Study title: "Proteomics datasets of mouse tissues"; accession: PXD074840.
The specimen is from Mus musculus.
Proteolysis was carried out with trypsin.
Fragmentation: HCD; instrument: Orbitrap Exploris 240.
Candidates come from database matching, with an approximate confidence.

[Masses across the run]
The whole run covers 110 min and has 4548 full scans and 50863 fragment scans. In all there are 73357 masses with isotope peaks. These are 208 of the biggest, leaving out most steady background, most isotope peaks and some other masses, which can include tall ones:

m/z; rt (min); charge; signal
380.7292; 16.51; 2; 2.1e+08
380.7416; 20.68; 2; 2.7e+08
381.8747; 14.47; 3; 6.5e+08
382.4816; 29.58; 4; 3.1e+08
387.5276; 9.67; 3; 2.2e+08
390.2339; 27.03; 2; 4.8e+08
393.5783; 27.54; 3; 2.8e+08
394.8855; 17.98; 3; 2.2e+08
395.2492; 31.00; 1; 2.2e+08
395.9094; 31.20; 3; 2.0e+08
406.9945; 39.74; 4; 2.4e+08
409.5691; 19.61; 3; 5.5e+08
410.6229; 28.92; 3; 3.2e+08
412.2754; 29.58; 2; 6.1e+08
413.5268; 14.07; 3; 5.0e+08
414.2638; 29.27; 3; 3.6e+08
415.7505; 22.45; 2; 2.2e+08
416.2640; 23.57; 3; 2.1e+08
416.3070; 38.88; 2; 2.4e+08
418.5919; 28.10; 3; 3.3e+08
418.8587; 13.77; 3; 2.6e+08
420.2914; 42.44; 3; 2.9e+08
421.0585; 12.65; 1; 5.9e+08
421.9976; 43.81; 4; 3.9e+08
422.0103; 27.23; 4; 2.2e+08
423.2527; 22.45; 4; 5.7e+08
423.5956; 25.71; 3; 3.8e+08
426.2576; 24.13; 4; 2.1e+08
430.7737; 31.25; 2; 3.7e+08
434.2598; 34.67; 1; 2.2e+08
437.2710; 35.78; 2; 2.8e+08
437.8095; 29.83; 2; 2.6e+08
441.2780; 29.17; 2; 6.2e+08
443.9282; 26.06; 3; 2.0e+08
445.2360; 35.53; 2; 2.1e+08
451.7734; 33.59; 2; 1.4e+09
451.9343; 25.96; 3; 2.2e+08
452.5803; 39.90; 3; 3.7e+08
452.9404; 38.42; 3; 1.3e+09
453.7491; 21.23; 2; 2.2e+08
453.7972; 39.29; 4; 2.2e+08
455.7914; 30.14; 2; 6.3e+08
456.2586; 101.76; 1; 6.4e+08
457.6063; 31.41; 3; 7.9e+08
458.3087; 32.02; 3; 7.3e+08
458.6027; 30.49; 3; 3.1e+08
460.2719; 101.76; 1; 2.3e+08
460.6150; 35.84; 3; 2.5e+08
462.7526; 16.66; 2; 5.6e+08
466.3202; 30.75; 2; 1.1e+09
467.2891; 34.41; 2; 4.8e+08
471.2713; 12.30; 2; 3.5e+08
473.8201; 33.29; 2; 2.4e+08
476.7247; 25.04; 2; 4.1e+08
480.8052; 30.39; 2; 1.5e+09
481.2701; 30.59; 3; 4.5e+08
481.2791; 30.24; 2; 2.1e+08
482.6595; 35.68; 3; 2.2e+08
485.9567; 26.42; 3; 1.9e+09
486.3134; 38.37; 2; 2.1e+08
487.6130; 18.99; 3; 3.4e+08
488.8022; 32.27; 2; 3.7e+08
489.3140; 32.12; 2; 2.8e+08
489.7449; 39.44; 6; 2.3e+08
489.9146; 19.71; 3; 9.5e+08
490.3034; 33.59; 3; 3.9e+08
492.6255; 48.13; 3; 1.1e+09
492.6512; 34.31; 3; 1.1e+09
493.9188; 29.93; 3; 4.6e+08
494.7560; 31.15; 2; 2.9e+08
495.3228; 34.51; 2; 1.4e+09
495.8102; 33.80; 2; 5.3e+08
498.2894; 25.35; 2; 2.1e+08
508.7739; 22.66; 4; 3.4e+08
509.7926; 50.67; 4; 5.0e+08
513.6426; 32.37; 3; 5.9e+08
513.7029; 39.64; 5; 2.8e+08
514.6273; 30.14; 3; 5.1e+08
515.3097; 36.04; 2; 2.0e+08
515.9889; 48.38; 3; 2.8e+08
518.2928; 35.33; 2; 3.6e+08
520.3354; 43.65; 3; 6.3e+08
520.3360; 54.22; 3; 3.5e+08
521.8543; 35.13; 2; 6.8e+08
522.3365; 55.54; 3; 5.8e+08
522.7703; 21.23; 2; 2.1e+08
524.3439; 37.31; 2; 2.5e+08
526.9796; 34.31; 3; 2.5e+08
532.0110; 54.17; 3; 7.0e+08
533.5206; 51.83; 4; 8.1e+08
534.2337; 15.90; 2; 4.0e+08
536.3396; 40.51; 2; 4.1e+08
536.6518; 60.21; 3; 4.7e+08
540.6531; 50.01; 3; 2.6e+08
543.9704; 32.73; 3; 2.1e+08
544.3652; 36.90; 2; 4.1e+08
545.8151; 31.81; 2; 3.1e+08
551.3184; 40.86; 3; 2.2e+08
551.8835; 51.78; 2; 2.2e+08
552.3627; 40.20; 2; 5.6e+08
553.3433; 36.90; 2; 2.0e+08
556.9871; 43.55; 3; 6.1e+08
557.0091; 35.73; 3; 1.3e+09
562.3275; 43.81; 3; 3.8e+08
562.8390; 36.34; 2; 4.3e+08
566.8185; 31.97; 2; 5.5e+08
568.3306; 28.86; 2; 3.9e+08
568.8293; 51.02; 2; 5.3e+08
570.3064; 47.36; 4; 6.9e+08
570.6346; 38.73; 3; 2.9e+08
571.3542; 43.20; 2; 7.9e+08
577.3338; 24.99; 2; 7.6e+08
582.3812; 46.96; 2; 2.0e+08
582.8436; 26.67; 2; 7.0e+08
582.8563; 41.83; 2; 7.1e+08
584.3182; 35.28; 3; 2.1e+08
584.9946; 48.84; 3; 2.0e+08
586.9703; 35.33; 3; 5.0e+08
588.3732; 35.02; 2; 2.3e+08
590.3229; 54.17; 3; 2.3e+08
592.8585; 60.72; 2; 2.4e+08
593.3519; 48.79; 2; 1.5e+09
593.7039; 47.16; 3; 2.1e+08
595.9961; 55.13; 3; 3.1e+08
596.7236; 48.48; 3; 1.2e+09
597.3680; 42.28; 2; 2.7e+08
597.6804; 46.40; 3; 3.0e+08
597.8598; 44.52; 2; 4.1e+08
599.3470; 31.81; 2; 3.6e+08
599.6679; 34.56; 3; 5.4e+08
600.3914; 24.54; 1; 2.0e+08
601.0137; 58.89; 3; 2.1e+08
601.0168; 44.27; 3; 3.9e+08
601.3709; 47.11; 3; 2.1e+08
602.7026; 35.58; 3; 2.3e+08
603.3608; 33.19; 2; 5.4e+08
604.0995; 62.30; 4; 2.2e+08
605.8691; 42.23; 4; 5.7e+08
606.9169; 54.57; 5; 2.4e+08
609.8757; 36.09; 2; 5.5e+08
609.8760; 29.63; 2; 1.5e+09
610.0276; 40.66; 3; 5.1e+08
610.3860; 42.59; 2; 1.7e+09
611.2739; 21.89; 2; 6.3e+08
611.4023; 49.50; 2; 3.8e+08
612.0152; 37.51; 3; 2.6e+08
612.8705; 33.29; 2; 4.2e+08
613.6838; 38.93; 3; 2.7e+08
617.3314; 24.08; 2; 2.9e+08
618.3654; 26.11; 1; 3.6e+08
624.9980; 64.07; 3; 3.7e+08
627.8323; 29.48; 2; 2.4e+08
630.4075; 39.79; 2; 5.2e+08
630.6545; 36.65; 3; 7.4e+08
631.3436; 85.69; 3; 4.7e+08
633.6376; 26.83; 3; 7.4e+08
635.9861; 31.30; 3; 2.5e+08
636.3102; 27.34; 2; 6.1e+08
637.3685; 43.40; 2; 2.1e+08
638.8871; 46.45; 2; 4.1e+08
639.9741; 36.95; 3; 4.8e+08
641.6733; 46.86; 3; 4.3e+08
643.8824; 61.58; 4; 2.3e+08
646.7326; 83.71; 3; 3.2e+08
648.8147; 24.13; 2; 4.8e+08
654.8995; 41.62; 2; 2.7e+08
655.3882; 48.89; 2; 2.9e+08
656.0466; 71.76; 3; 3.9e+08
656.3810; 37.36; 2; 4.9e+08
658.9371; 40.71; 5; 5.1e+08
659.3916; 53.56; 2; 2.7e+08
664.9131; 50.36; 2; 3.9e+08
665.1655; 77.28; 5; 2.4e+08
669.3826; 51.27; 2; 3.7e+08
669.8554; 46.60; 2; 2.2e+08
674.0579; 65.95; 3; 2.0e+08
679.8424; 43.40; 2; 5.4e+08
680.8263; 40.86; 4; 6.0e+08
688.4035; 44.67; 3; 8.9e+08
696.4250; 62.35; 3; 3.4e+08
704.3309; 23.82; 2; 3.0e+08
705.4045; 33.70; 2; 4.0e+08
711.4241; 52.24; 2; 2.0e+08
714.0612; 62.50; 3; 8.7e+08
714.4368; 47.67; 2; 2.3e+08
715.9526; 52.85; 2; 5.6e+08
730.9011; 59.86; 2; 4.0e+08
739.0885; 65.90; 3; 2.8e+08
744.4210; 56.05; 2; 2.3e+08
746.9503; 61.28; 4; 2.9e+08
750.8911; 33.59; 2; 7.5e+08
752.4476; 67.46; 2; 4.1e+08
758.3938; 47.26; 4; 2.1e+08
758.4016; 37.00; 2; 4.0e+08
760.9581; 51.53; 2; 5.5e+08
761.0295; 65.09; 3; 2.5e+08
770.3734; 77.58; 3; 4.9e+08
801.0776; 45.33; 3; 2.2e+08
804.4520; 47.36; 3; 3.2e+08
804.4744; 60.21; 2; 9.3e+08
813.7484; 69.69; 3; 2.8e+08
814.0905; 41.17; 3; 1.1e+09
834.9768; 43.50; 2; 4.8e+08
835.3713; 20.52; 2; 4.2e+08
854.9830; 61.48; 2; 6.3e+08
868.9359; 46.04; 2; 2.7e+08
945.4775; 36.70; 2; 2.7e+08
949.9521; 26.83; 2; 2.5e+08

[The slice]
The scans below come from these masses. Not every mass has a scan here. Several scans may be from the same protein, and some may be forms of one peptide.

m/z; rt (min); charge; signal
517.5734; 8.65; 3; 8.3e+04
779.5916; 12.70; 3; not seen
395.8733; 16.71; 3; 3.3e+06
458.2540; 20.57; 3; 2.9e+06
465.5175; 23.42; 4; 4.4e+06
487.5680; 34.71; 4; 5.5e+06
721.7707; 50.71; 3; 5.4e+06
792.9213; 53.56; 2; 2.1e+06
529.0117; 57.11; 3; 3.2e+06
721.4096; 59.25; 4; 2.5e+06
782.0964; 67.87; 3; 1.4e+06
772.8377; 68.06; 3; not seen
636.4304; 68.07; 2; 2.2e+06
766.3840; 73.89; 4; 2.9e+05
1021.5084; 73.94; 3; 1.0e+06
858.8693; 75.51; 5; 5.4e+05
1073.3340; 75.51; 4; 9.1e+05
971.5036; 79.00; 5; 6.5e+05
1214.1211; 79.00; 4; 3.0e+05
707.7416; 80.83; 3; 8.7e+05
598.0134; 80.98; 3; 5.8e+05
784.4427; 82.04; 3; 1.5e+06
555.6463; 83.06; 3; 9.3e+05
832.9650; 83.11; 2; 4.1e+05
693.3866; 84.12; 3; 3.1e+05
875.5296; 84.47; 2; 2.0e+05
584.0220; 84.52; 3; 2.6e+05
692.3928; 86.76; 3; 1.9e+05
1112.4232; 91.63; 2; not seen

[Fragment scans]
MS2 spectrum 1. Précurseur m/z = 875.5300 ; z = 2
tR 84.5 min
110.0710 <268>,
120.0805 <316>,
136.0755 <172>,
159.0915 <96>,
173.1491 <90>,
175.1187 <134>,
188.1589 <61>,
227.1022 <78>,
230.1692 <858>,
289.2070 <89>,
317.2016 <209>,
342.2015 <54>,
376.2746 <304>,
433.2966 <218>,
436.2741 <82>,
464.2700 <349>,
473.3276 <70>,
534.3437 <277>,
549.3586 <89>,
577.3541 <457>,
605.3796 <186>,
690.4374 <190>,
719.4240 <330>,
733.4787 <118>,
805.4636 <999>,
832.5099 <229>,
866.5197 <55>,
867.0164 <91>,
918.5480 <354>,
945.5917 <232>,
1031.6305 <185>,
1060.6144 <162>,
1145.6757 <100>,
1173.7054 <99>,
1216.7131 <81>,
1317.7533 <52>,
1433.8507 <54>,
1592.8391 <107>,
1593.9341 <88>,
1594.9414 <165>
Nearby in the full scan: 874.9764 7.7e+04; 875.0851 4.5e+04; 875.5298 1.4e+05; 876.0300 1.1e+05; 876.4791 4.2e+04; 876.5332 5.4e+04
First choice: [TMT6plex]-SFLLDLLNATGK[TMT6plex]
Est. probability: 99%
Source protein: ATP-dependent RNA helicase DDX3X (Ddx3x, Q62167) (or a close relative)
Assignments:
- 120.0805: imm. F
- 230.1692: tag ion
- 289.2070: a1
- 317.2016: b1
- 342.2015: int. LLD
- 376.2746: y1
- 433.2966: y2
- 436.2741: a2
- 464.2700: b2
- 534.3437: y3
- 549.3586: a3
- 577.3541: b3
- 605.3796: y4
- 690.4374: b4
- 719.4240: y5
- 805.4636: b5
- 832.5099: y6
- 866.5197: precursor-H2O++
- 867.0164: precursor-NH3++
- 918.5480: b6
- 945.5917: y7
- 1031.6305: b7
- 1060.6144: y8
- 1145.6757: b8
- 1173.7054: y9
- 1216.7131: b9
- 1317.7533: b10
- 1433.8507: y11

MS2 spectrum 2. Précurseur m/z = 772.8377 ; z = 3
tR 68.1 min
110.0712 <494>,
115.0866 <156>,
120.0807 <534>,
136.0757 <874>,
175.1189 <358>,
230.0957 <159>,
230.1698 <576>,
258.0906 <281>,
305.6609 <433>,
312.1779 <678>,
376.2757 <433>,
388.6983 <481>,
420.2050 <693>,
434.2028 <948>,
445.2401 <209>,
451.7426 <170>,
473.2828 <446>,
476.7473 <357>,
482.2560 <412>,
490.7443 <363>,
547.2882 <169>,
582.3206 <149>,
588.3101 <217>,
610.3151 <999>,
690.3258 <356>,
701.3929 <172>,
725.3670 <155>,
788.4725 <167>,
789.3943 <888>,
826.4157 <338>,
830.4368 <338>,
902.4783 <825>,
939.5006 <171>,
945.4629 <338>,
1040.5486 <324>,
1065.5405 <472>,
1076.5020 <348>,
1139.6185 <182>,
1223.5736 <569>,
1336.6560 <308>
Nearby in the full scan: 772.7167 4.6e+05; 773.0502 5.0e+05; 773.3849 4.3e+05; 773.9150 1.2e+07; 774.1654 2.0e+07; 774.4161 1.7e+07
First choice: no peptide assigned

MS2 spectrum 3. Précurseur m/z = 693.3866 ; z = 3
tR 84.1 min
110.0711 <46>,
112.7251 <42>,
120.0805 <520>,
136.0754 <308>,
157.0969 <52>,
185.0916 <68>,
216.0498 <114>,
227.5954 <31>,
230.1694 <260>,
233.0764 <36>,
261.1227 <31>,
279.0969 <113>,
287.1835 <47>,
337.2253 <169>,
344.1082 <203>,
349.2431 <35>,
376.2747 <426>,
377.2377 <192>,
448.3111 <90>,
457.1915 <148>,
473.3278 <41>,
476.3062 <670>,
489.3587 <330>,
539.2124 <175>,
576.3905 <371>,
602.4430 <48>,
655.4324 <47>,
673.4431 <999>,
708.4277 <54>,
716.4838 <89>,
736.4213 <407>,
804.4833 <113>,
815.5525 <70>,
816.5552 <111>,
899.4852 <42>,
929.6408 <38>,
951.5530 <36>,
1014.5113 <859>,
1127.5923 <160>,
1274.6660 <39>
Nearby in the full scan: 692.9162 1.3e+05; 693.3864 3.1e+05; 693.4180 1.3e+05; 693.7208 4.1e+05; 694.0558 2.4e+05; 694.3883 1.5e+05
First choice: [TMT6plex]-FVPYYDLFMPSLK[TMT6plex]
Est. probability: 99%
Source protein: Importin-5 (Ipo5, Q8BKC5)
Assignments:
- 120.0805: imm. F
- 136.0754: imm. Y
- 157.0969: int. PS-CO
- 185.0916: int. PS
- 230.1694: tag ion
- 261.1227: int. PY
- 279.0969: int. YD
- 337.2253: y4++
- 349.2431: a1
- 376.2747: y1
- 377.2377: b1
- 448.3111: a2
- 476.3062: b2
- 489.3587: y2
- 539.2124: int. PYYD
- 576.3905: y3
- 655.4324: y4-H2O
- 673.4431: y4
- 708.4277: a4
- 736.4213: b4
- 804.4833: y5
- 899.4852: b5
- 951.5530: y6
- 1014.5113: b6
- 1127.5923: b7
- 1274.6660: b8

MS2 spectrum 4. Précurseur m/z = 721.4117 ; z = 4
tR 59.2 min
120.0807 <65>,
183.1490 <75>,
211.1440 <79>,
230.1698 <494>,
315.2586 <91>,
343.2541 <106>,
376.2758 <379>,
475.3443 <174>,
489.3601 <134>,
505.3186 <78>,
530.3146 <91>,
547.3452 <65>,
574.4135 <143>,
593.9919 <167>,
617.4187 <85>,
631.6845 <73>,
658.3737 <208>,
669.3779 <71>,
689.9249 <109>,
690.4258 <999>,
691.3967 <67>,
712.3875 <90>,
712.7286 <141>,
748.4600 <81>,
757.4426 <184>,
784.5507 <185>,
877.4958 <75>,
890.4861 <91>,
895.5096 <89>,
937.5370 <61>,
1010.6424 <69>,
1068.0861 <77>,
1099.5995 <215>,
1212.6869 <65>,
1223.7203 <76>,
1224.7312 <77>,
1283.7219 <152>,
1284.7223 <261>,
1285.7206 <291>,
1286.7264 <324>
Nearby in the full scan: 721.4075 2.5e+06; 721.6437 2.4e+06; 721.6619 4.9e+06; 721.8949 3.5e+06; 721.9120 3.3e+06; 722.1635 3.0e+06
First choice: [TMT6plex]-AMK[TMT6plex]DEEK[TMT6plex]MEILEMQLK[TMT6plex]
Est. probability: 90%
Source protein: Tropomyosin alpha-4 chain (Tpm4, Q6IRU2)
Assignments:
- 230.1698: tag ion
- 376.2758: y1
- 489.3601: y2
- 593.9919: b9+++
- 617.4187: y3
- 631.6845: b10+++
- 669.3779: b11+++
- 712.3875: b12+++
- 712.7286: b12+++ isotope
- 748.4600: y4
- 877.4958: y5
- 890.4861: b9++
- 1068.0861: b12++
Probably co-isolated: [TMT6plex]-IGFGSFVEK[TMT6plex]/2 at m/z 721.43, with y2 505.3186, b3 547.3452, b5 691.3967, y6 895.5096, b7 937.5370, y8 1099.5995

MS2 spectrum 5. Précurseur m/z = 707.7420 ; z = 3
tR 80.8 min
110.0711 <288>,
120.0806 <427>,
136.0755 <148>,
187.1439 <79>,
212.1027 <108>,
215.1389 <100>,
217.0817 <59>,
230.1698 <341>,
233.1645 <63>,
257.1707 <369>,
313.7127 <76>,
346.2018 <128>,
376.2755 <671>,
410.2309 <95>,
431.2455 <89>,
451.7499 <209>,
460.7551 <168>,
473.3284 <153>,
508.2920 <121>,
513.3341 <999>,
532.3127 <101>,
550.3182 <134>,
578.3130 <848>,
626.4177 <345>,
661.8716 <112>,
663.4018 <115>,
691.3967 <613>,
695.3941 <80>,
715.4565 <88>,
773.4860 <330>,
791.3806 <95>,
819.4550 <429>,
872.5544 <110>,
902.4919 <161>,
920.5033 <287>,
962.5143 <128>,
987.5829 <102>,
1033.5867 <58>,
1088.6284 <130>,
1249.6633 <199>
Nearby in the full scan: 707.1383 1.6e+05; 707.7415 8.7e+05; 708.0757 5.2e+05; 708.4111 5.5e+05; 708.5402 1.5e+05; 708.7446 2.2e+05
First choice: [TMT6plex]-GSGFIQTLTDVFIHK[TMT6plex]
Est. probability: 99%
Source protein: Caspase-14 (Casp14, O89094)
Assignments:
- 110.0711: imm. H
- 120.0806: imm. F
- 187.1439: int. TL-CO
- 215.1389: int. TL
- 217.0817: int. TD
- 230.1698: tag ion
- 257.1707: y2++
- 313.7127: y3++
- 376.2755: y1
- 431.2455: b3
- 513.3341: y2
- 550.3182: a4
- 578.3130: b4
- 626.4177: y3
- 663.4018: a5
- 691.3967: b5
- 773.4860: y4
- 819.4550: b6
- 872.5544: y5
- 902.4919: b7-H2O
- 920.5033: b7
- 987.5829: y6
- 1033.5867: b8
- 1088.6284: y7
- 1249.6633: b10

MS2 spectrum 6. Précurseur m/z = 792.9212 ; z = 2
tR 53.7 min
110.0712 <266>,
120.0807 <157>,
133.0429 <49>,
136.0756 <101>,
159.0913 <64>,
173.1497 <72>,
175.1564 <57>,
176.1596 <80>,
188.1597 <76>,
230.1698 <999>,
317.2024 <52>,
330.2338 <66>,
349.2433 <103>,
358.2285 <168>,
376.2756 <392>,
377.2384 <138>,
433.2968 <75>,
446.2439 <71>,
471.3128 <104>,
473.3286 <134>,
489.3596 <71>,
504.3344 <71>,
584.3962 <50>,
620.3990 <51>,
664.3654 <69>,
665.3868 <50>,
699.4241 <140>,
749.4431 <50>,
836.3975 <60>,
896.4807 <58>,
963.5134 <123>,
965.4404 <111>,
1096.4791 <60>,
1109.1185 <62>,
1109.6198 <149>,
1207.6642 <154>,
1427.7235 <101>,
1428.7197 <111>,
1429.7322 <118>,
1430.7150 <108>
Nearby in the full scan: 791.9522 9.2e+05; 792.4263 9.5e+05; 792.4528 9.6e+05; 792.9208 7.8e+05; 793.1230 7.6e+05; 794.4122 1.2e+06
First choice: [TMT6plex]-SENFEEMLK[TMT6plex]
Est. probability: 99%
Source protein: Cellular retinoic acid-binding protein 2 (Crabp2, P22935)
Assignments:
- 120.0807: imm. F
- 230.1698: tag ion
- 317.2024: b1
- 376.2756: y1
- 446.2439: b2
- 489.3596: y2
- 620.3990: y3
- 749.4431: y4
- 836.3975: b5
- 965.4404: b6
- 1096.4791: b7

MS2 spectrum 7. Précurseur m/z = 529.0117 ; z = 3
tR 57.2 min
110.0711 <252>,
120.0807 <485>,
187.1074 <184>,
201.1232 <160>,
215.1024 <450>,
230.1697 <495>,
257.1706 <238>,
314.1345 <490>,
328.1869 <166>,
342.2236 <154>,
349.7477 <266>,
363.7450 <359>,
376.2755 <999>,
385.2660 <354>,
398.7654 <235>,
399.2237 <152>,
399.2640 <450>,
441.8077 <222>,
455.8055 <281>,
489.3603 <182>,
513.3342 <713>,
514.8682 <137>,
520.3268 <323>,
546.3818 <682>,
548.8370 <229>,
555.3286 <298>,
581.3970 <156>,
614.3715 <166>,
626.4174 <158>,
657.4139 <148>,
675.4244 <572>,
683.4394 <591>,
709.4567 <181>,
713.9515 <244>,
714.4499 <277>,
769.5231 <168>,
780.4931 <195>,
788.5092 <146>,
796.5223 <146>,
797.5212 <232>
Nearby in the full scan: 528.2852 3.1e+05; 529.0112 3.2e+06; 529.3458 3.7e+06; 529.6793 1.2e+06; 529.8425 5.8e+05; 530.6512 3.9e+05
First choice: [TMT6plex]-RVLQALEGLK[TMT6plex]
Est. probability: 99%
Source protein: Small ribosomal subunit protein eS19 (Rps19, Q9CZX8)
Assignments:
- 230.1697: tag ion
- 363.7450: b4++
- 376.2755: y1
- 399.2640: b5++
- 455.8055: b6++
- 489.3603: y2
- 520.3268: b7++
- 546.3818: y3
- 548.8370: b8++
- 581.3970: b3-NH3
- 657.4139: y4-H2O
- 675.4244: y4
- 709.4567: b4-NH3
- 769.5231: a5
- 780.4931: b5-NH3
- 788.5092: y5
- 797.5212: b5

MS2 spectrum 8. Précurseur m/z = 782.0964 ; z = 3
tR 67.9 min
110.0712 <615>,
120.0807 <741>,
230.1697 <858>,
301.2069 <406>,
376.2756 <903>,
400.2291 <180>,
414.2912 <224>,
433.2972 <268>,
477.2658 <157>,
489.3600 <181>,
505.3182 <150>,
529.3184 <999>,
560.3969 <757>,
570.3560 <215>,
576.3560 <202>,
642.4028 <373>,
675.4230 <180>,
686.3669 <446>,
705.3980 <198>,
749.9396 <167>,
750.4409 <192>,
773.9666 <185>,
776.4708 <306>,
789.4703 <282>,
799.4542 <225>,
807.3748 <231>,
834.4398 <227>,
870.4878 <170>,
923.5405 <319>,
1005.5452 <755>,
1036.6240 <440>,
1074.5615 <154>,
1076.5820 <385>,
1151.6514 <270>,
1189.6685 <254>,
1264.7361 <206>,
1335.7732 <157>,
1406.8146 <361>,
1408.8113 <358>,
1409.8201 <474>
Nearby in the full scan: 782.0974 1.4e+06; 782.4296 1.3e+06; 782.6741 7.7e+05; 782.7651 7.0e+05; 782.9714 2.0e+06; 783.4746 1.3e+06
First choice: [TMT6plex]-AQEQLATALQNLEEAEK[TMT6plex]
Est. probability: 99%
Source protein: Tropomyosin alpha-4 chain (Tpm4, Q6IRU2)
Assignments:
- 230.1697: tag ion
- 301.2069: b1
- 376.2756: y1
- 505.3182: y2
- 576.3560: y3
- 686.3669: b4
- 705.3980: y4
- 799.4542: b5
- 834.4398: y5
- 870.4878: b6
Probably co-isolated: [TMT6plex]-AIDLFTDAIK[TMT6plex]/2 at m/z 782.97, with b2 414.2912, y2 489.3600, b3 529.3184, y3 560.3969, b4 642.4028, y4 675.4230, y5 776.4708, b5 789.4703, y6 923.5405, b7 1005.5452, y7 1036.6240, b8 1076.5820, y8 1151.6514, b9 1189.6685, y9 1264.7361

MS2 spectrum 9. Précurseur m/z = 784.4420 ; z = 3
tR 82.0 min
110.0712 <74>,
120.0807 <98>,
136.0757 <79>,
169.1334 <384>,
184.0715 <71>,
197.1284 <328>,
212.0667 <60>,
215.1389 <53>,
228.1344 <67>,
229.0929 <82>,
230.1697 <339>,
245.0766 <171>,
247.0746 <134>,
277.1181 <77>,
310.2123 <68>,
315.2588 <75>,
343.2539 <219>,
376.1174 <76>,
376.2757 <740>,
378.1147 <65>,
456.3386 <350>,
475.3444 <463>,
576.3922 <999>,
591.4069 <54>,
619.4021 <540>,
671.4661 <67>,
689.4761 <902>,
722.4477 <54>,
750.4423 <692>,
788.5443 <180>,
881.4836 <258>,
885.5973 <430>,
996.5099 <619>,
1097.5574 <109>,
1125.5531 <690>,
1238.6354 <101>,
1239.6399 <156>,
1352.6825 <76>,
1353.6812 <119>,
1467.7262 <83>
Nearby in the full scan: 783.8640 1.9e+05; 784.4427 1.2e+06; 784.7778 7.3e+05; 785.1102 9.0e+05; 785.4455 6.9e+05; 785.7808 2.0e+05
First choice: [TMT6plex]-ILYMMDEINNPVLTVK[TMT6plex]
Est. probability: 99%
Source protein: Cytochrome c oxidase subunit 2 (Mtco2, P00405)
Assignments:
- 136.0757: imm. Y
- 169.1334: int. PV-CO
- 197.1284: int. PV
- 215.1389: int. LT
- 228.1344: int. IN
- 229.0929: int. NN
- 230.1697: tag ion
- 245.0766: int. DE
- 247.0746: int. MD
- 310.2123: int. PVL
- 315.2588: a1
- 343.2539: b1
- 376.1174: int. MDE
- 376.2757: y1
- 378.1147: int. MMD
- 456.3386: b2
- 475.3444: y2
- 576.3922: y3
- 591.4069: a3
- 619.4021: b3
- 671.4661: y4-H2O
- 689.4761: y4
- 722.4477: a4
- 750.4423: b4
- 788.5443: y5
- 881.4836: b5
- 885.5973: y6
- 996.5099: b6
- 1097.5574: a7
- 1125.5531: b7
- 1238.6354: b8
- 1352.6825: b9
- 1353.6812: b9 isotope

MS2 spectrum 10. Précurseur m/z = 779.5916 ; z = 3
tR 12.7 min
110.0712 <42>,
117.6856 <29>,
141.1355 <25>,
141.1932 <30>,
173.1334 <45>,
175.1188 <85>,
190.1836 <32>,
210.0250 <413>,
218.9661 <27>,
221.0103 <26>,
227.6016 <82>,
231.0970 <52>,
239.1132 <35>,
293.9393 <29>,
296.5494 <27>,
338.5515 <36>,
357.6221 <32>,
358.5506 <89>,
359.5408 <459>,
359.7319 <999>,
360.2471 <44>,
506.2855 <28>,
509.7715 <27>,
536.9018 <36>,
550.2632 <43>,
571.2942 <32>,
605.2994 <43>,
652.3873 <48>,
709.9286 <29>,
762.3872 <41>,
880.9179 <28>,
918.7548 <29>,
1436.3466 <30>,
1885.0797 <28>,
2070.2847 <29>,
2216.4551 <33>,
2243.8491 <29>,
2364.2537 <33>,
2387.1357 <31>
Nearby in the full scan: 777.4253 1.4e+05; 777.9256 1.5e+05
First choice: unknown

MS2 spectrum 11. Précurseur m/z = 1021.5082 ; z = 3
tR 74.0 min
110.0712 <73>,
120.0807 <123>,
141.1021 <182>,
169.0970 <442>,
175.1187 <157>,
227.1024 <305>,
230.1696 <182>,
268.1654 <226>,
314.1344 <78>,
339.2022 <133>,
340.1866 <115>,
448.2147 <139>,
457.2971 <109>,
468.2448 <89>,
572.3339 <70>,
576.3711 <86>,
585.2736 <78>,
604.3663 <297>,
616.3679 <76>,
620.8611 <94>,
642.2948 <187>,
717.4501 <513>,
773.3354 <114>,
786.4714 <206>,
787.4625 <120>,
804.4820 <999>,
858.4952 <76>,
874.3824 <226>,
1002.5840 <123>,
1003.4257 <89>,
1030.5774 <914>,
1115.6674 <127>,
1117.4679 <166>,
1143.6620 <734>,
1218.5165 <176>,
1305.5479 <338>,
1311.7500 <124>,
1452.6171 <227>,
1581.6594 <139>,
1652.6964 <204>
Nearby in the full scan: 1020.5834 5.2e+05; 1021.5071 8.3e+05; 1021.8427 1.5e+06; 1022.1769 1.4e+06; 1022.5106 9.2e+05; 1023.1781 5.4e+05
First choice: [TMT6plex]-LNFLSPELPAVAEFSTNETMGHSADR
Est. probability: 99%
Source protein: Trifunctional enzyme subunit beta, mitochondrial (Hadhb, Q99JY0)
Assignments:
- 110.0712: imm. H
- 120.0807: imm. F
- 141.1021: int. PA-CO
- 169.0970: int. PA
- 175.1187: y1
- 227.1024: int. PE
- 230.1696: tag ion
- 268.1654: int. PAV
- 314.1344: int. SPE
- 339.2022: int. PAVA
- 340.1866: int. PEL
- 448.2147: y4
- 457.2971: b2
- 468.2448: int. PAVAE
- 576.3711: a3
- 585.2736: y5
- 604.3663: b3
- 642.2948: y6
- 717.4501: b4
- 773.3354: y7
- 786.4714: b5-H2O
- 787.4625: b5-NH3
- 804.4820: b5
- 874.3824: y8
- 1002.5840: a7
- 1003.4257: y9
- 1030.5774: b7
- 1115.6674: a8
- 1117.4679: y10
- 1143.6620: b8
- 1218.5165: y11
- 1305.5479: y12
- 1311.7500: b10
- 1452.6171: y13
- 1581.6594: y14
- 1652.6964: y15

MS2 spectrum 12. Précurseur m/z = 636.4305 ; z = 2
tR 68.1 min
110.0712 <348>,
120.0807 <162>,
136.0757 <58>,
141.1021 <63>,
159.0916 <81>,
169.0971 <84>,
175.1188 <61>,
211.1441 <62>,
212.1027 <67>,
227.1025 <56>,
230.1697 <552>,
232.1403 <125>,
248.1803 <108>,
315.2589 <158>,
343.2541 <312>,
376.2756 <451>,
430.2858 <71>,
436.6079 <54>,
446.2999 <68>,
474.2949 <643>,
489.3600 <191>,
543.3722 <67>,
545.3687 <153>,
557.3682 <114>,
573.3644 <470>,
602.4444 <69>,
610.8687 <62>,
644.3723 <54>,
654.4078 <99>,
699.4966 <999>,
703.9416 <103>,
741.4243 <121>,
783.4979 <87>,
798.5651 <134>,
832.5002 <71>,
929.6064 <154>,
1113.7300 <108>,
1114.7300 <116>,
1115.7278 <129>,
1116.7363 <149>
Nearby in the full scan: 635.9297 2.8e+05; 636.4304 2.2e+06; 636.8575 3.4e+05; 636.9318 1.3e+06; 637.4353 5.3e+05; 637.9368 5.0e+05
First choice: [TMT6plex]-LMVPLLK[TMT6plex]
Est. probability: 99%
Source protein: Importin-5 (Ipo5, Q8BKC5)
Assignments:
- 211.1441: int. PL
- 230.1697: tag ion
- 315.2589: a1
- 343.2541: b1
- 376.2756: y1
- 446.2999: a2
- 474.2949: b2
- 489.3600: y2
- 545.3687: a3
- 573.3644: b3
- 602.4444: y3
- 699.4966: y4
- 783.4979: b5
- 798.5651: y5
- 929.6064: y6

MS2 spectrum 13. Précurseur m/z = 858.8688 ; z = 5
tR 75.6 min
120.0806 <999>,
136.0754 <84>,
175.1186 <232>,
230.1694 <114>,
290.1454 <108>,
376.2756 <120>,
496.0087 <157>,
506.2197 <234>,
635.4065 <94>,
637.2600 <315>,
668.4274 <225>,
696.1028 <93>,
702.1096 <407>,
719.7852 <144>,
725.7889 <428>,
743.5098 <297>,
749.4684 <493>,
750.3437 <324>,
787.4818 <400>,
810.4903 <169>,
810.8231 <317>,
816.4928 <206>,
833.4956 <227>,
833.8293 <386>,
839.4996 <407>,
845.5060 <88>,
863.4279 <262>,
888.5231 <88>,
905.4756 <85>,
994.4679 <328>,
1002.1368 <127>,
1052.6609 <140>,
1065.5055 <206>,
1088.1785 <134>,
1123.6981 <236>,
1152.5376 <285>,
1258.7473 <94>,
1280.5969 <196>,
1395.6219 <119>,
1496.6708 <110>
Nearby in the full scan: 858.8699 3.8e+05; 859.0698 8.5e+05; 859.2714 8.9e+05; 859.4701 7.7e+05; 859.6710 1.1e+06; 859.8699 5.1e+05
First choice: [TMT6plex]-LK[TMT6plex]PAFIK[TMT6plex]PYGTVTAANSSFLTDGASAMLIMSEDR
Est. probability: 99%
Source protein: Trifunctional enzyme subunit beta, mitochondrial (Hadhb, Q99JY0)
Assignments:
- 120.0806: imm. F
- 136.0754: imm. Y
- 175.1186: y1
- 230.1694: tag ion
- 290.1454: y2
- 496.0087: b7+++
- 506.2197: y4
- 635.4065: b11+++
- 637.2600: y5
- 668.4274: b12+++
- 702.1096: b13+++
- 725.7889: b14+++
- 743.5098: b7++
- 749.4684: b15+++
- 750.3437: y6
- 787.4818: b16+++
- 816.4928: b17+++
- 845.5060: b18+++
- 863.4279: y7
- 994.4679: y8
- 1002.1368: b12++
- 1052.6609: b13++
- 1065.5055: y9
- 1088.1785: b14++
- 1123.6981: b15++
- 1152.5376: y10
- 1258.7473: b18-H2O++
- 1280.5969: y12
- 1395.6219: y13
- 1496.6708: y14

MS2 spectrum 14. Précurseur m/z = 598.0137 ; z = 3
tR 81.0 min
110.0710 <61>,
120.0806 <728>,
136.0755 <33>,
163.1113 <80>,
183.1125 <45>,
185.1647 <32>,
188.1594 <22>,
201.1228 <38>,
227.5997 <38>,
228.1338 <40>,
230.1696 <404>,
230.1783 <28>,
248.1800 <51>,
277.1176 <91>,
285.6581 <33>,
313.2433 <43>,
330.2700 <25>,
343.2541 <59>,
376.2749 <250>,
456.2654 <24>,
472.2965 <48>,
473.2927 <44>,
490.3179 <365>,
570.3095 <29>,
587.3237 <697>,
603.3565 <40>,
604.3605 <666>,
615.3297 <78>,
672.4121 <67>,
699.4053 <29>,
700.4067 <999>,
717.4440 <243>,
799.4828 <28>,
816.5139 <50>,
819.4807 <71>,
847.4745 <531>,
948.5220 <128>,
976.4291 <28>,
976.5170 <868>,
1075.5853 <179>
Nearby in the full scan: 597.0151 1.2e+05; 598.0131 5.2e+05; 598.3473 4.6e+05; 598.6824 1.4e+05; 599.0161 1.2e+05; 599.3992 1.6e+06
First choice: [TMT6plex]-LEDLFEVLNNK[TMT6plex]
Est. probability: 99%
Source protein: Caspase-14 (Casp14, O89094)
Assignments:
- 120.0806: imm. F
- 228.1338: int. LN
- 230.1696: tag ion
- 277.1176: int. FE
- 343.2541: b1
- 376.2749: y1
- 472.2965: b2
- 473.2927: y2-NH3
- 490.3179: y2
- 587.3237: b3
- 603.3565: y8++
- 604.3605: y3
- 672.4121: a4
- 700.4067: b4
- 717.4440: y4
- 799.4828: y5-NH3
- 816.5139: y5
- 819.4807: a5
- 847.4745: b5
- 948.5220: a6
- 976.5170: b6
- 1075.5853: b7

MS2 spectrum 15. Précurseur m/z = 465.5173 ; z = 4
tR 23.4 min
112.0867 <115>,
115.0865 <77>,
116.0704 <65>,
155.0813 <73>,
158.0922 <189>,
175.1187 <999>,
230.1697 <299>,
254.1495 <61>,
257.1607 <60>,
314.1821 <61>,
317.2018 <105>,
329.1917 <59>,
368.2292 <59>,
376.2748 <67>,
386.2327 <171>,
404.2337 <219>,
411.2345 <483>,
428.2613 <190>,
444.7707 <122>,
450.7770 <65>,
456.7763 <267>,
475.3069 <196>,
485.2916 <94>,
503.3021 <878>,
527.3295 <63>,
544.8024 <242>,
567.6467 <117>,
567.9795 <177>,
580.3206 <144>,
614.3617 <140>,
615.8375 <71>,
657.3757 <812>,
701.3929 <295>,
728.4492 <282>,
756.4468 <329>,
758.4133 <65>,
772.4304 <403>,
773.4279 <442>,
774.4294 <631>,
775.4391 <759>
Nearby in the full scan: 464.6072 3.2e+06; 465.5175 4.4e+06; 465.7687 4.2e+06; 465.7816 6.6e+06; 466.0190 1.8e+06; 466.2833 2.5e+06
First choice: [TMT6plex]-EK[TMT6plex]AEGDAAALNRR
Est. probability: 90%
Source protein: Tropomyosin alpha-4 chain (Tpm4, Q6IRU2)
Assignments:
- 112.0867: imm. R-NH3
- 158.0922: y1-NH3
- 175.1187: y1
- 230.1697: tag ion
- 386.2327: y7++
- 544.8024: b6++
- 580.3206: b7++
- 615.8375: b8++
Probably co-isolated: [TMT6plex]-SSVPGVR/2 at m/z 465.78, with b2 404.2337, y4 428.2613, b3 503.3021, y5 527.3295, y6 614.3617, b5 657.3757, b6 756.4468

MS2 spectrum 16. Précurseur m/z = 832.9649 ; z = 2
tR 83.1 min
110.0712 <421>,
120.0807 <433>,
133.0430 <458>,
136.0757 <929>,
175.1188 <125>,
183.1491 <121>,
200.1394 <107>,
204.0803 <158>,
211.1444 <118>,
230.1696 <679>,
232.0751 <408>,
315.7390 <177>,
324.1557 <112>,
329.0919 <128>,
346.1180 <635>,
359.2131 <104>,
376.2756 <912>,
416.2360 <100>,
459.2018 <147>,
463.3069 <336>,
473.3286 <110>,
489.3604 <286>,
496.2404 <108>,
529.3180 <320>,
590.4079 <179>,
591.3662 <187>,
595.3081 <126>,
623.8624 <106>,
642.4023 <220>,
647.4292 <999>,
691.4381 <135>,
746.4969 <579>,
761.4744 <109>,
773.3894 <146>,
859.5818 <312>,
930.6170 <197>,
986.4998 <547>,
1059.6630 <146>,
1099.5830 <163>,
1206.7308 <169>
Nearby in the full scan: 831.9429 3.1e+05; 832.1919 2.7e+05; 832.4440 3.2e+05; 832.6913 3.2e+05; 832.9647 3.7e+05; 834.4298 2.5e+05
First choice: C[Carbamidomethyl]ANLFEALVGTLK[TMT6plex]
Est. probability: 99%
Source protein: Costars family protein ABRACL (Abracl, Q4KML4)
Assignments:
- 120.0807: imm. F
- 133.0430: a1
- 204.0803: a2
- 230.1696: tag ion
- 232.0751: b2
- 329.0919: b3-NH3
- 346.1180: b3
- 376.2756: y1
- 459.2018: b4
- 489.3604: y2
- 590.4079: y3
- 647.4292: y4
- 746.4969: y5
- 859.5818: y6
- 930.6170: y7
- 1059.6630: y8
- 1206.7308: y9

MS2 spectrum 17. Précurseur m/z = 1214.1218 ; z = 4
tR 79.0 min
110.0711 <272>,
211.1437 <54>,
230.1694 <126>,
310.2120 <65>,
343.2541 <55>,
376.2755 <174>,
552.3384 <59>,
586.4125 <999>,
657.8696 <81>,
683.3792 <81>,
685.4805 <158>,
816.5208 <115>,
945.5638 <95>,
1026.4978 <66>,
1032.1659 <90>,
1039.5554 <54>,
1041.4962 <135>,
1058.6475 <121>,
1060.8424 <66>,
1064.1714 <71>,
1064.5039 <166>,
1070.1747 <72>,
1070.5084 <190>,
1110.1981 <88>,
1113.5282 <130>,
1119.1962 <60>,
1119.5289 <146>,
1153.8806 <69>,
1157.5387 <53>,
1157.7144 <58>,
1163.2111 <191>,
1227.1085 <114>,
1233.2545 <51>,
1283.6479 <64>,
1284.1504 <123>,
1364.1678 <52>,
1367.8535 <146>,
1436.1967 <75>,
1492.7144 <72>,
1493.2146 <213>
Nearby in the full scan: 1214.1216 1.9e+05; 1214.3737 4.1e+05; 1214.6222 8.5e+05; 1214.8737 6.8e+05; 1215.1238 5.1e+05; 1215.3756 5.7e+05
First choice: [TMT6plex]-LNQATVTSNRPGLFYGQC[Carbamidomethyl]SEIC[Carbamidomethyl]GSNHSFMPIVLEMVPLK[TMT6plex]
Est. probability: 90%
Source protein: Cytochrome c oxidase subunit 2 (Mtco2, P00405)
Assignments:
- 110.0711: imm. H
- 211.1437: int. PI
- 230.1694: tag ion
- 310.2120: int. PIV
- 343.2541: b1
- 376.2755: y1
- 552.3384: int. PIVLE
- 586.4125: y3
- 657.8696: b10++
- 683.3792: int. PIVLEM
- 685.4805: y4
- 816.5208: y5
- 945.5638: y6
- 1058.6475: y7
- 1070.1747: b27+++
- 1070.5084: b27+++ isotope
- 1119.1962: b28+++
- 1119.5289: b28+++ isotope
- 1157.7144: y8
- 1227.1085: b20++
- 1283.6479: b21++
- 1284.1504: b21++ isotope
- 1367.8535: y10
- 1492.7144: b25++
- 1493.2146: b25++ isotope

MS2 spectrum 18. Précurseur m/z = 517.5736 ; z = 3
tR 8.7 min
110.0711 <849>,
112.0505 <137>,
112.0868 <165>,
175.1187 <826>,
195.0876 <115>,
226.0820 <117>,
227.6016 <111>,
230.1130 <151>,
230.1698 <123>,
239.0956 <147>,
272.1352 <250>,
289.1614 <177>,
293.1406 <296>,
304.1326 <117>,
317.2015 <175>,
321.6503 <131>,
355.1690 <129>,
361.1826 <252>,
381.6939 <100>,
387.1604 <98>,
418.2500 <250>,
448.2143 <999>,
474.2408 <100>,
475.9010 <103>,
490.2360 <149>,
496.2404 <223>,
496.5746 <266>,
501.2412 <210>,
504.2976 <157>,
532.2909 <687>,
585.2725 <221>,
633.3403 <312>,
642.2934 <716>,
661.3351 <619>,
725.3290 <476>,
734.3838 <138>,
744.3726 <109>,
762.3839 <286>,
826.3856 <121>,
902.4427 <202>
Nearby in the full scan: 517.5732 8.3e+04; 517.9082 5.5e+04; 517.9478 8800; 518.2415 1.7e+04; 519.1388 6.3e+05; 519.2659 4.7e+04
Against scan 11, this peptide measures about 1511.80 Da lighter. The peaks in common include that scan's y1, y4, y5 and y6.
First choice: [TMT6plex]-STNETM[Oxidation]GHSADR
Est. probability: 99%
Source protein: Trifunctional enzyme subunit beta, mitochondrial (Hadhb, Q99JY0)
Assignments:
- 110.0711: imm. H
- 112.0868: imm. R-NH3
- 175.1187: y1
- 195.0876: int. GH
- 230.1698: tag ion
- 272.1352: y2-H2O
- 293.1406: y5++
- 317.2015: b1
- 321.6503: y6++
- 361.1826: y3
- 418.2500: b2
- 448.2143: y4
- 496.2404: precursor-CH4SO+++
- 496.5746: precursor-CH4SO+++ isotope
- 504.2976: a3
- 532.2909: b3
- 585.2725: y5
- 633.3403: a4
- 642.2934: y6
- 661.3351: b4
- 725.3290: y7-CH4SO
- 734.3838: a5
- 744.3726: b5-H2O
- 762.3839: b5
- 902.4427: b7-CH4SO

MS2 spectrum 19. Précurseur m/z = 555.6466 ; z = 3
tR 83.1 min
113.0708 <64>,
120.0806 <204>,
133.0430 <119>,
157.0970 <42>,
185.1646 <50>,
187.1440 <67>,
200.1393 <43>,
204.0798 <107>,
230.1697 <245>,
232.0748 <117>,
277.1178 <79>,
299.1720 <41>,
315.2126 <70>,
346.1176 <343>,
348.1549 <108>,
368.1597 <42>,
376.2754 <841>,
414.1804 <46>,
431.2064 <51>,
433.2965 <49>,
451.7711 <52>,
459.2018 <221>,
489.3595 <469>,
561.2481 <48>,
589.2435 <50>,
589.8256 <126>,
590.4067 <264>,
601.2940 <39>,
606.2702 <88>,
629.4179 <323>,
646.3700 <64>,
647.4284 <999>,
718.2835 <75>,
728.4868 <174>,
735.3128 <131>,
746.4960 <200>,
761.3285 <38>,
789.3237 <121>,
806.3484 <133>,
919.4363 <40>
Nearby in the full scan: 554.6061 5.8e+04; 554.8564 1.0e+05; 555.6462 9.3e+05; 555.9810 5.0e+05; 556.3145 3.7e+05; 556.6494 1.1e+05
Same neutral mass as scan 16, at another charge and at about the same time. Shared peaks include scan 16's b2, b3, b4, y1, y2, y3, y4 and y5.
First choice: C[Carbamidomethyl]ANLFEALVGTLK[TMT6plex]
Est. probability: 99%
Source protein: Costars family protein ABRACL (Abracl, Q4KML4)
Assignments:
- 120.0806: imm. F
- 133.0430: a1
- 157.0970: int. VG
- 204.0798: a2
- 230.1697: tag ion
- 232.0748: b2
- 277.1178: int. FE
- 299.1720: int. ANL
- 315.2126: y4-H2O++
- 346.1176: b3
- 348.1549: int. FEA
- 376.2754: y1
- 431.2064: a4
- 459.2018: b4
- 489.3595: y2
- 589.2435: b5-NH3
- 590.4067: y3
- 606.2702: b5
- 629.4179: y4-H2O
- 647.4284: y4
- 718.2835: b6-NH3
- 728.4868: y5-H2O
- 735.3128: b6
- 746.4960: y5
- 789.3237: b7-NH3
- 806.3484: b7
- 919.4363: b8

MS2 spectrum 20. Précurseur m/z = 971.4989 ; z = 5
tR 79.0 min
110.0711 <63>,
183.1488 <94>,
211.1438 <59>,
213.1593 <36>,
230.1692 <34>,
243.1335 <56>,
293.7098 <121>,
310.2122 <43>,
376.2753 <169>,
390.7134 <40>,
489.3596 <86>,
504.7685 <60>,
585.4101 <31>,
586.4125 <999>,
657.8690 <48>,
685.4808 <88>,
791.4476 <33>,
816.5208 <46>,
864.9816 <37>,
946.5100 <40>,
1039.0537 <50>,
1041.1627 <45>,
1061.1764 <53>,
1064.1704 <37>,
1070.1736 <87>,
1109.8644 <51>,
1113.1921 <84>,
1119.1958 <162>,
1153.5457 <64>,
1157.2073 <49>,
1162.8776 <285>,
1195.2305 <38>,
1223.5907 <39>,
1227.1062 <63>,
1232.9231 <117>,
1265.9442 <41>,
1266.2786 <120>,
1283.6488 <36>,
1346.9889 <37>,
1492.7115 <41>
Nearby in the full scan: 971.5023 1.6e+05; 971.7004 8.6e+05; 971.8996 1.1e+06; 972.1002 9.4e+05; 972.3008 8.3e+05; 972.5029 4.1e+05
Same neutral mass as scan 17, in a different charge state and at about the same time. Shared peaks include scan 17's b21++, b25++, b27+++, b28+++, y1, y3, y4 and y5.
First choice: [TMT6plex]-LNQATVTSNRPGLFYGQC[Carbamidomethyl]SEIC[Carbamidomethyl]GSNHSFMPIVLEMVPLK[TMT6plex]
Est. probability: 99%
Source protein: Cytochrome c oxidase subunit 2 (Mtco2, P00405)
Assignments:
- 110.0711: imm. H
- 183.1488: int. PI-CO
- 211.1438: int. PI
- 213.1593: int. IV
- 230.1692: tag ion
- 243.1335: int. EI
- 293.7098: y3++
- 310.2122: int. PIV
- 376.2753: y1
- 489.3596: y2
- 586.4125: y3
- 657.8690: b10++
- 685.4808: y4
- 791.4476: b13++
- 816.5208: y5
- 864.9816: b14++
- 946.5100: b15++
- 1039.0537: b17++
- 1041.1627: b26+++
- 1070.1736: b27+++
- 1119.1958: b28+++
- 1162.8776: b29+++
- 1195.2305: b30+++
- 1227.1062: b20++
- 1232.9231: b31+++
- 1265.9442: b32+++
- 1266.2786: b32+++ isotope
- 1283.6488: b21++
- 1492.7115: b25++

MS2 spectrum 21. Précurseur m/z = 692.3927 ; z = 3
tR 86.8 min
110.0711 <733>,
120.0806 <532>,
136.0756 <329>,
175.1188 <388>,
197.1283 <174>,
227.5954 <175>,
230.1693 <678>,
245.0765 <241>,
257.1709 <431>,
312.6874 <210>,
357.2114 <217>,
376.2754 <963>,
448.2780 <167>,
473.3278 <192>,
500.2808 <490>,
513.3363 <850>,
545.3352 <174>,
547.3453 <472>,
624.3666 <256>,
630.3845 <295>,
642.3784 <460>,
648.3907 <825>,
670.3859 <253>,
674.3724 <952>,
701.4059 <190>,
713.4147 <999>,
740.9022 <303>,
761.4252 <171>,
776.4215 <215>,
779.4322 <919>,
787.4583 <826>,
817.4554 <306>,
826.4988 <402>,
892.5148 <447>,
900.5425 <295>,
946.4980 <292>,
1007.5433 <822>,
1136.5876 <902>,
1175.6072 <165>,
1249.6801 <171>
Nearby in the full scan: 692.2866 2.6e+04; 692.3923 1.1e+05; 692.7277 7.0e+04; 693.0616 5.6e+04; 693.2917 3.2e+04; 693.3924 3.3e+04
First choice: [TMT6plex]-AFVTMLDELLAEHK[TMT6plex]
Est. probability: 99%
Source protein: Cytochrome P450 (Cyp2d22, Q9JKY7)
Assignments:
- 110.0711: imm. H
- 120.0806: imm. F
- 230.1693: tag ion
- 245.0765: int. DE
- 257.1709: y2++
- 312.6874: y3-H2O++
- 357.2114: y4++
- 376.2754: y1
- 448.2780: b2
- 513.3363: y2
- 547.3453: b3
- 624.3666: y3-H2O
- 630.3845: b4-H2O
- 642.3784: y3
- 648.3907: b4
- 713.4147: y4
- 761.4252: b5-H2O
- 779.4322: b5
- 826.4988: y5
- 892.5148: b6
- 1007.5433: b7
- 1136.5876: b8
- 1249.6801: b9
Probably co-isolated: [TMT6plex]-MALELLTQEFGIPVER/3 at m/z 692.39, with y1 175.1188, y4 500.2808, b3 545.3352, y6 670.3859, b4 674.3724, b5 787.4583, y7 817.4554, b6 900.5425, y8 946.4980, y10 1175.6072

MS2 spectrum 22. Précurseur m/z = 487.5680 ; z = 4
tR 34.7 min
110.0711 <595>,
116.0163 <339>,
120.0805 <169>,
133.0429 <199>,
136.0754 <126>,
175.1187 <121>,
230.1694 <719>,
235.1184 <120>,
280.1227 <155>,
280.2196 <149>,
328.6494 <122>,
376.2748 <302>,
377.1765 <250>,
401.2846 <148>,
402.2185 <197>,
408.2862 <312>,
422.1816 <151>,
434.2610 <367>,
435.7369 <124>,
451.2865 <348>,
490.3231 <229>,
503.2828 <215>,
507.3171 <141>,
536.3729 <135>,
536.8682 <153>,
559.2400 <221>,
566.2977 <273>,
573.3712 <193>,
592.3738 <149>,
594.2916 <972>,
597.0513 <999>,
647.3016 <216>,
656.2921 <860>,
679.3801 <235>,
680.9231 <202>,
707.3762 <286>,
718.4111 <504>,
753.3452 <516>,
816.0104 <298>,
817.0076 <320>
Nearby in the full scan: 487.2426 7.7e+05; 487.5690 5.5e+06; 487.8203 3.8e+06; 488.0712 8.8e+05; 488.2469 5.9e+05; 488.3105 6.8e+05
First choice: [TMT6plex]-K[TMT6plex]TLAK[TMT6plex]PNMK[TMT6plex]
Est. probability: 90%
Source protein: Trifunctional enzyme subunit beta, mitochondrial (Hadhb, Q99JY0)
Assignments:
- 230.1694: tag ion
- 376.2748: y1
- 401.2846: b3++
- 507.3171: y2
- 680.9231: y8++
- 718.4111: y4

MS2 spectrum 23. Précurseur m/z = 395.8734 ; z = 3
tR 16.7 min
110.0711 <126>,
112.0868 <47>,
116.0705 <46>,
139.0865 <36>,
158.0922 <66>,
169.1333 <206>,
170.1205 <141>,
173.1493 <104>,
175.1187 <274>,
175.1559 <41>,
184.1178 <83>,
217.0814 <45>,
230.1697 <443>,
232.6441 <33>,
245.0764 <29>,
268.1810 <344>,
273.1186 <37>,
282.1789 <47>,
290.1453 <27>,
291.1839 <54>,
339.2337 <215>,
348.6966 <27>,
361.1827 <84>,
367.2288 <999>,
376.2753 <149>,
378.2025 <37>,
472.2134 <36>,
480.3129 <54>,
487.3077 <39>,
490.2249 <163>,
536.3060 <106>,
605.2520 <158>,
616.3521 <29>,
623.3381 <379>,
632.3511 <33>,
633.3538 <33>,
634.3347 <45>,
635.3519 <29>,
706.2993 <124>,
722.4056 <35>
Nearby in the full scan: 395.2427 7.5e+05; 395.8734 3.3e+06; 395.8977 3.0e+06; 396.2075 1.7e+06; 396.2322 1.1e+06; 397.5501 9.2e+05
First choice: [TMT6plex]-HITDEADR
Est. probability: 99%
Source protein: Tropomyosin alpha-4 chain (Tpm4, Q6IRU2)
Assignments:
- 110.0711: imm. H
- 112.0868: imm. R-NH3
- 158.0922: y1-NH3
- 175.1187: y1
- 184.1178: b1++
- 217.0814: int. TD
- 230.1697: tag ion
- 245.0764: int. DE
- 273.1186: y2-NH3
- 282.1789: b3-H2O++
- 290.1453: y2
- 291.1839: b3++
- 339.2337: a1
- 348.6966: b4++
- 361.1827: y3
- 367.2288: b1
- 472.2134: y4-H2O
- 480.3129: b2
- 490.2249: y4
- 605.2520: y5
- 706.2993: y6

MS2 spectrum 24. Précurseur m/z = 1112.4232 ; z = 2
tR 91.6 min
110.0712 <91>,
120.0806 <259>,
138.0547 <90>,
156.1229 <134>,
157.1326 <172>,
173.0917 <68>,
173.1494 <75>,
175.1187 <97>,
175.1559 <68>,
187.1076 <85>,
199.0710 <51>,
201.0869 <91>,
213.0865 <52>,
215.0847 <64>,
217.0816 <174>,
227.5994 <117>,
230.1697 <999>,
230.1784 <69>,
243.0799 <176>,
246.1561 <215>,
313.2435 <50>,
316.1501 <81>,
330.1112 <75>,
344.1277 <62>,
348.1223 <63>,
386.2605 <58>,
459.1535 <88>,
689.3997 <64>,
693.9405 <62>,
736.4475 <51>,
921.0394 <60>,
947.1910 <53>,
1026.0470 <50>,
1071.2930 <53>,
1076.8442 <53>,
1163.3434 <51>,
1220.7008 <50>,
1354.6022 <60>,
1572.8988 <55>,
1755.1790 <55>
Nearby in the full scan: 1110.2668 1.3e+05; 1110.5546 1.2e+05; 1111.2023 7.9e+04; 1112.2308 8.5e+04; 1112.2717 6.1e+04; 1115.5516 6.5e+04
First choice: no reliable match

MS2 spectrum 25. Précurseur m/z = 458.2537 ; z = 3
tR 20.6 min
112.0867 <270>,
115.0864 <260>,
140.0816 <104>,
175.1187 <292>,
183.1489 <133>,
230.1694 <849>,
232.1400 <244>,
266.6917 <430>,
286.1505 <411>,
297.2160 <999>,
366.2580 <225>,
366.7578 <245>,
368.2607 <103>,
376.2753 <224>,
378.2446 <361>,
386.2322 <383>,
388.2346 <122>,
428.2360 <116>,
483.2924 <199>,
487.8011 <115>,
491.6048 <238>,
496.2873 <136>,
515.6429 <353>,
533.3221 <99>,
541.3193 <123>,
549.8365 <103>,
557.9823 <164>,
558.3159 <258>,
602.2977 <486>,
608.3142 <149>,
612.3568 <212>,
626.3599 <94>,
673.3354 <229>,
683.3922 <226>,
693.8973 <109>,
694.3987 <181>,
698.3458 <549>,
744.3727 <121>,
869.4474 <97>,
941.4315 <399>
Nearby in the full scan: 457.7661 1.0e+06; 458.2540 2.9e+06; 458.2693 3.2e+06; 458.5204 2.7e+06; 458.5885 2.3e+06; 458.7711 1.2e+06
First choice: [TMT6plex]-AEGDAAALNRR
Est. probability: 90%
Source protein: Tropomyosin alpha-4 chain (Tpm4, Q6IRU2)
Assignments:
- 112.0867: imm. R-NH3
- 175.1187: y1
- 230.1694: tag ion
- 386.2322: y7++
- 428.2360: y3-NH3
- 541.3193: y4-NH3
- 602.2977: b4
- 612.3568: y5-NH3
- 673.3354: b5
- 683.3922: y6-NH3
- 744.3727: b6

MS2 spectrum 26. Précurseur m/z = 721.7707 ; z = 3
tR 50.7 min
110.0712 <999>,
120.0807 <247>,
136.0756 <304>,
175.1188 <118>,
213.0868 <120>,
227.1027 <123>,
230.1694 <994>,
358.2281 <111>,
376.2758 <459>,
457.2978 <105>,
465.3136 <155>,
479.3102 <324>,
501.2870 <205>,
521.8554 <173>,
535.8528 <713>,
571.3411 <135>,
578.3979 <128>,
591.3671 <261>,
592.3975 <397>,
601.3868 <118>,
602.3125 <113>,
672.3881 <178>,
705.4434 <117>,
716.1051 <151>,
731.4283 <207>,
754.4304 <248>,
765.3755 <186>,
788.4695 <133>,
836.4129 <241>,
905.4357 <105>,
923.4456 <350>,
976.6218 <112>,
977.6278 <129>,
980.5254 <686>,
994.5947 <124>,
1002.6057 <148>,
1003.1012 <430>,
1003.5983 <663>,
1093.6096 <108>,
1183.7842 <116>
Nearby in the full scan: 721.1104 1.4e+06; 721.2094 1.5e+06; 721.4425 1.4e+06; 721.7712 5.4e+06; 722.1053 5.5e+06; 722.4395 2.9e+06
First choice: [TMT6plex]-VGDK[TMT6plex]VLLPEYGGTK[TMT6plex]
Est. probability: 99%
Source protein: 10 kDa heat shock protein, mitochondrial (Hspe1, Q64433)
Assignments:
- 136.0756: imm. Y
- 230.1694: tag ion
- 376.2758: y1
- 479.3102: b5++
- 501.2870: b3
- 535.8528: b6++
- 591.3671: y4
- 592.3975: b7++
- 705.4434: b9++
- 754.4304: y5
- 980.5254: y7
- 1093.6096: y8
- 1183.7842: b7

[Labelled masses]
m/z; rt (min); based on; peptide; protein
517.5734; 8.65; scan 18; [TMT6plex]-STNETM[Oxidation]GHSADR; Hadhb
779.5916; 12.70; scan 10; unknown; -
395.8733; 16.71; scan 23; [TMT6plex]-HITDEADR; Tpm4
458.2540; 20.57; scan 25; [TMT6plex]-AEGDAAALNRR; Tpm4
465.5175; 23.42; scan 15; [TMT6plex]-EK[TMT6plex]AEGDAAALNRR; Tpm4
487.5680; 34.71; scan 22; [TMT6plex]-K[TMT6plex]TLAK[TMT6plex]PNMK[TMT6plex]; Hadhb
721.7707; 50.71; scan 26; [TMT6plex]-VGDK[TMT6plex]VLLPEYGGTK[TMT6plex]; Hspe1
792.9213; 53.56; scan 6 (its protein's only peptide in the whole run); [TMT6plex]-SENFEEMLK[TMT6plex]; Crabp2 (rests on one peptide)
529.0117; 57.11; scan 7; [TMT6plex]-RVLQALEGLK[TMT6plex]; Rps19
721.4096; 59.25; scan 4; [TMT6plex]-AMK[TMT6plex]DEEK[TMT6plex]MEILEMQLK[TMT6plex]; Tpm4
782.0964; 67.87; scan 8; [TMT6plex]-AQEQLATALQNLEEAEK[TMT6plex]; Tpm4
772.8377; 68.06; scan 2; unknown; -
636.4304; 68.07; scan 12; [TMT6plex]-LMVPLLK[TMT6plex]; Ipo5
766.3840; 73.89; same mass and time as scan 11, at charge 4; [TMT6plex]-LNFLSPELPAVAEFSTNETMGHSADR; Hadhb
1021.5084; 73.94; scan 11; [TMT6plex]-LNFLSPELPAVAEFSTNETMGHSADR; Hadhb
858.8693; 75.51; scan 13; [TMT6plex]-LK[TMT6plex]PAFIK[TMT6plex]PYGTVTAANSSFLTDGASAMLIMSEDR; Hadhb
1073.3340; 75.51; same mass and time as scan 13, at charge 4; [TMT6plex]-LK[TMT6plex]PAFIK[TMT6plex]PYGTVTAANSSFLTDGASAMLIMSEDR; Hadhb
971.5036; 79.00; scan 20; [TMT6plex]-LNQATVTSNRPGLFYGQC[Carbamidomethyl]SEIC[Carbamidomethyl]GSNHSFMPIVLEMVPLK[TMT6plex]; Mtco2
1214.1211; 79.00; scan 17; [TMT6plex]-LNQATVTSNRPGLFYGQC[Carbamidomethyl]SEIC[Carbamidomethyl]GSNHSFMPIVLEMVPLK[TMT6plex]; Mtco2
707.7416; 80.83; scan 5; [TMT6plex]-GSGFIQTLTDVFIHK[TMT6plex]; Casp14
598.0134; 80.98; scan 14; [TMT6plex]-LEDLFEVLNNK[TMT6plex]; Casp14
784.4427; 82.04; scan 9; [TMT6plex]-ILYMMDEINNPVLTVK[TMT6plex]; Mtco2
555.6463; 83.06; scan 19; C[Carbamidomethyl]ANLFEALVGTLK[TMT6plex]; Abracl
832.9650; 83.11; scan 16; C[Carbamidomethyl]ANLFEALVGTLK[TMT6plex]; Abracl
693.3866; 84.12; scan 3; [TMT6plex]-FVPYYDLFMPSLK[TMT6plex]; Ipo5
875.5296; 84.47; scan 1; [TMT6plex]-SFLLDLLNATGK[TMT6plex]; Ddx3x (or a close relative)
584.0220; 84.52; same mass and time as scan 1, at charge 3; [TMT6plex]-SFLLDLLNATGK[TMT6plex]; Ddx3x (or a close relative)
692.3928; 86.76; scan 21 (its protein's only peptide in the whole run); [TMT6plex]-AFVTMLDELLAEHK[TMT6plex]; Cyp2d22 (rests on one peptide)
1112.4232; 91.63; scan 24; unknown; -

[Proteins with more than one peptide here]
- Scans 3 and 12: 2 peptides of Importin-5 (Ipo5, Q8BKC5). These scans cover residues 527-539 and 706-712 of its 1097 residues.
- Scans 4, 8, 15, 23 and 25: 5 peptides of Tropomyosin alpha-4 chain (Tpm4, Q6IRU2). These scans cover residues 43-55, 66-82, 98-113 and 117-124 of its 248 residues.
- Scans 5 and 14: 2 peptides of Caspase-14 (Casp14, O89094). These scans cover residues 109-119 and 199-213 of its 257 residues.
- Scans 9, 17 and 20: 2 peptides of Cytochrome c oxidase subunit 2 (Mtco2, P00405). These scans cover residues 83-98 and 179-217 of its 227 residues.
- Scans 11, 13, 18 and 22: 4 peptides of Trifunctional enzyme subunit beta, mitochondrial (Hadhb, Q99JY0). These scans cover residues 45-53, 205-230 and 293-326 of its 475 residues.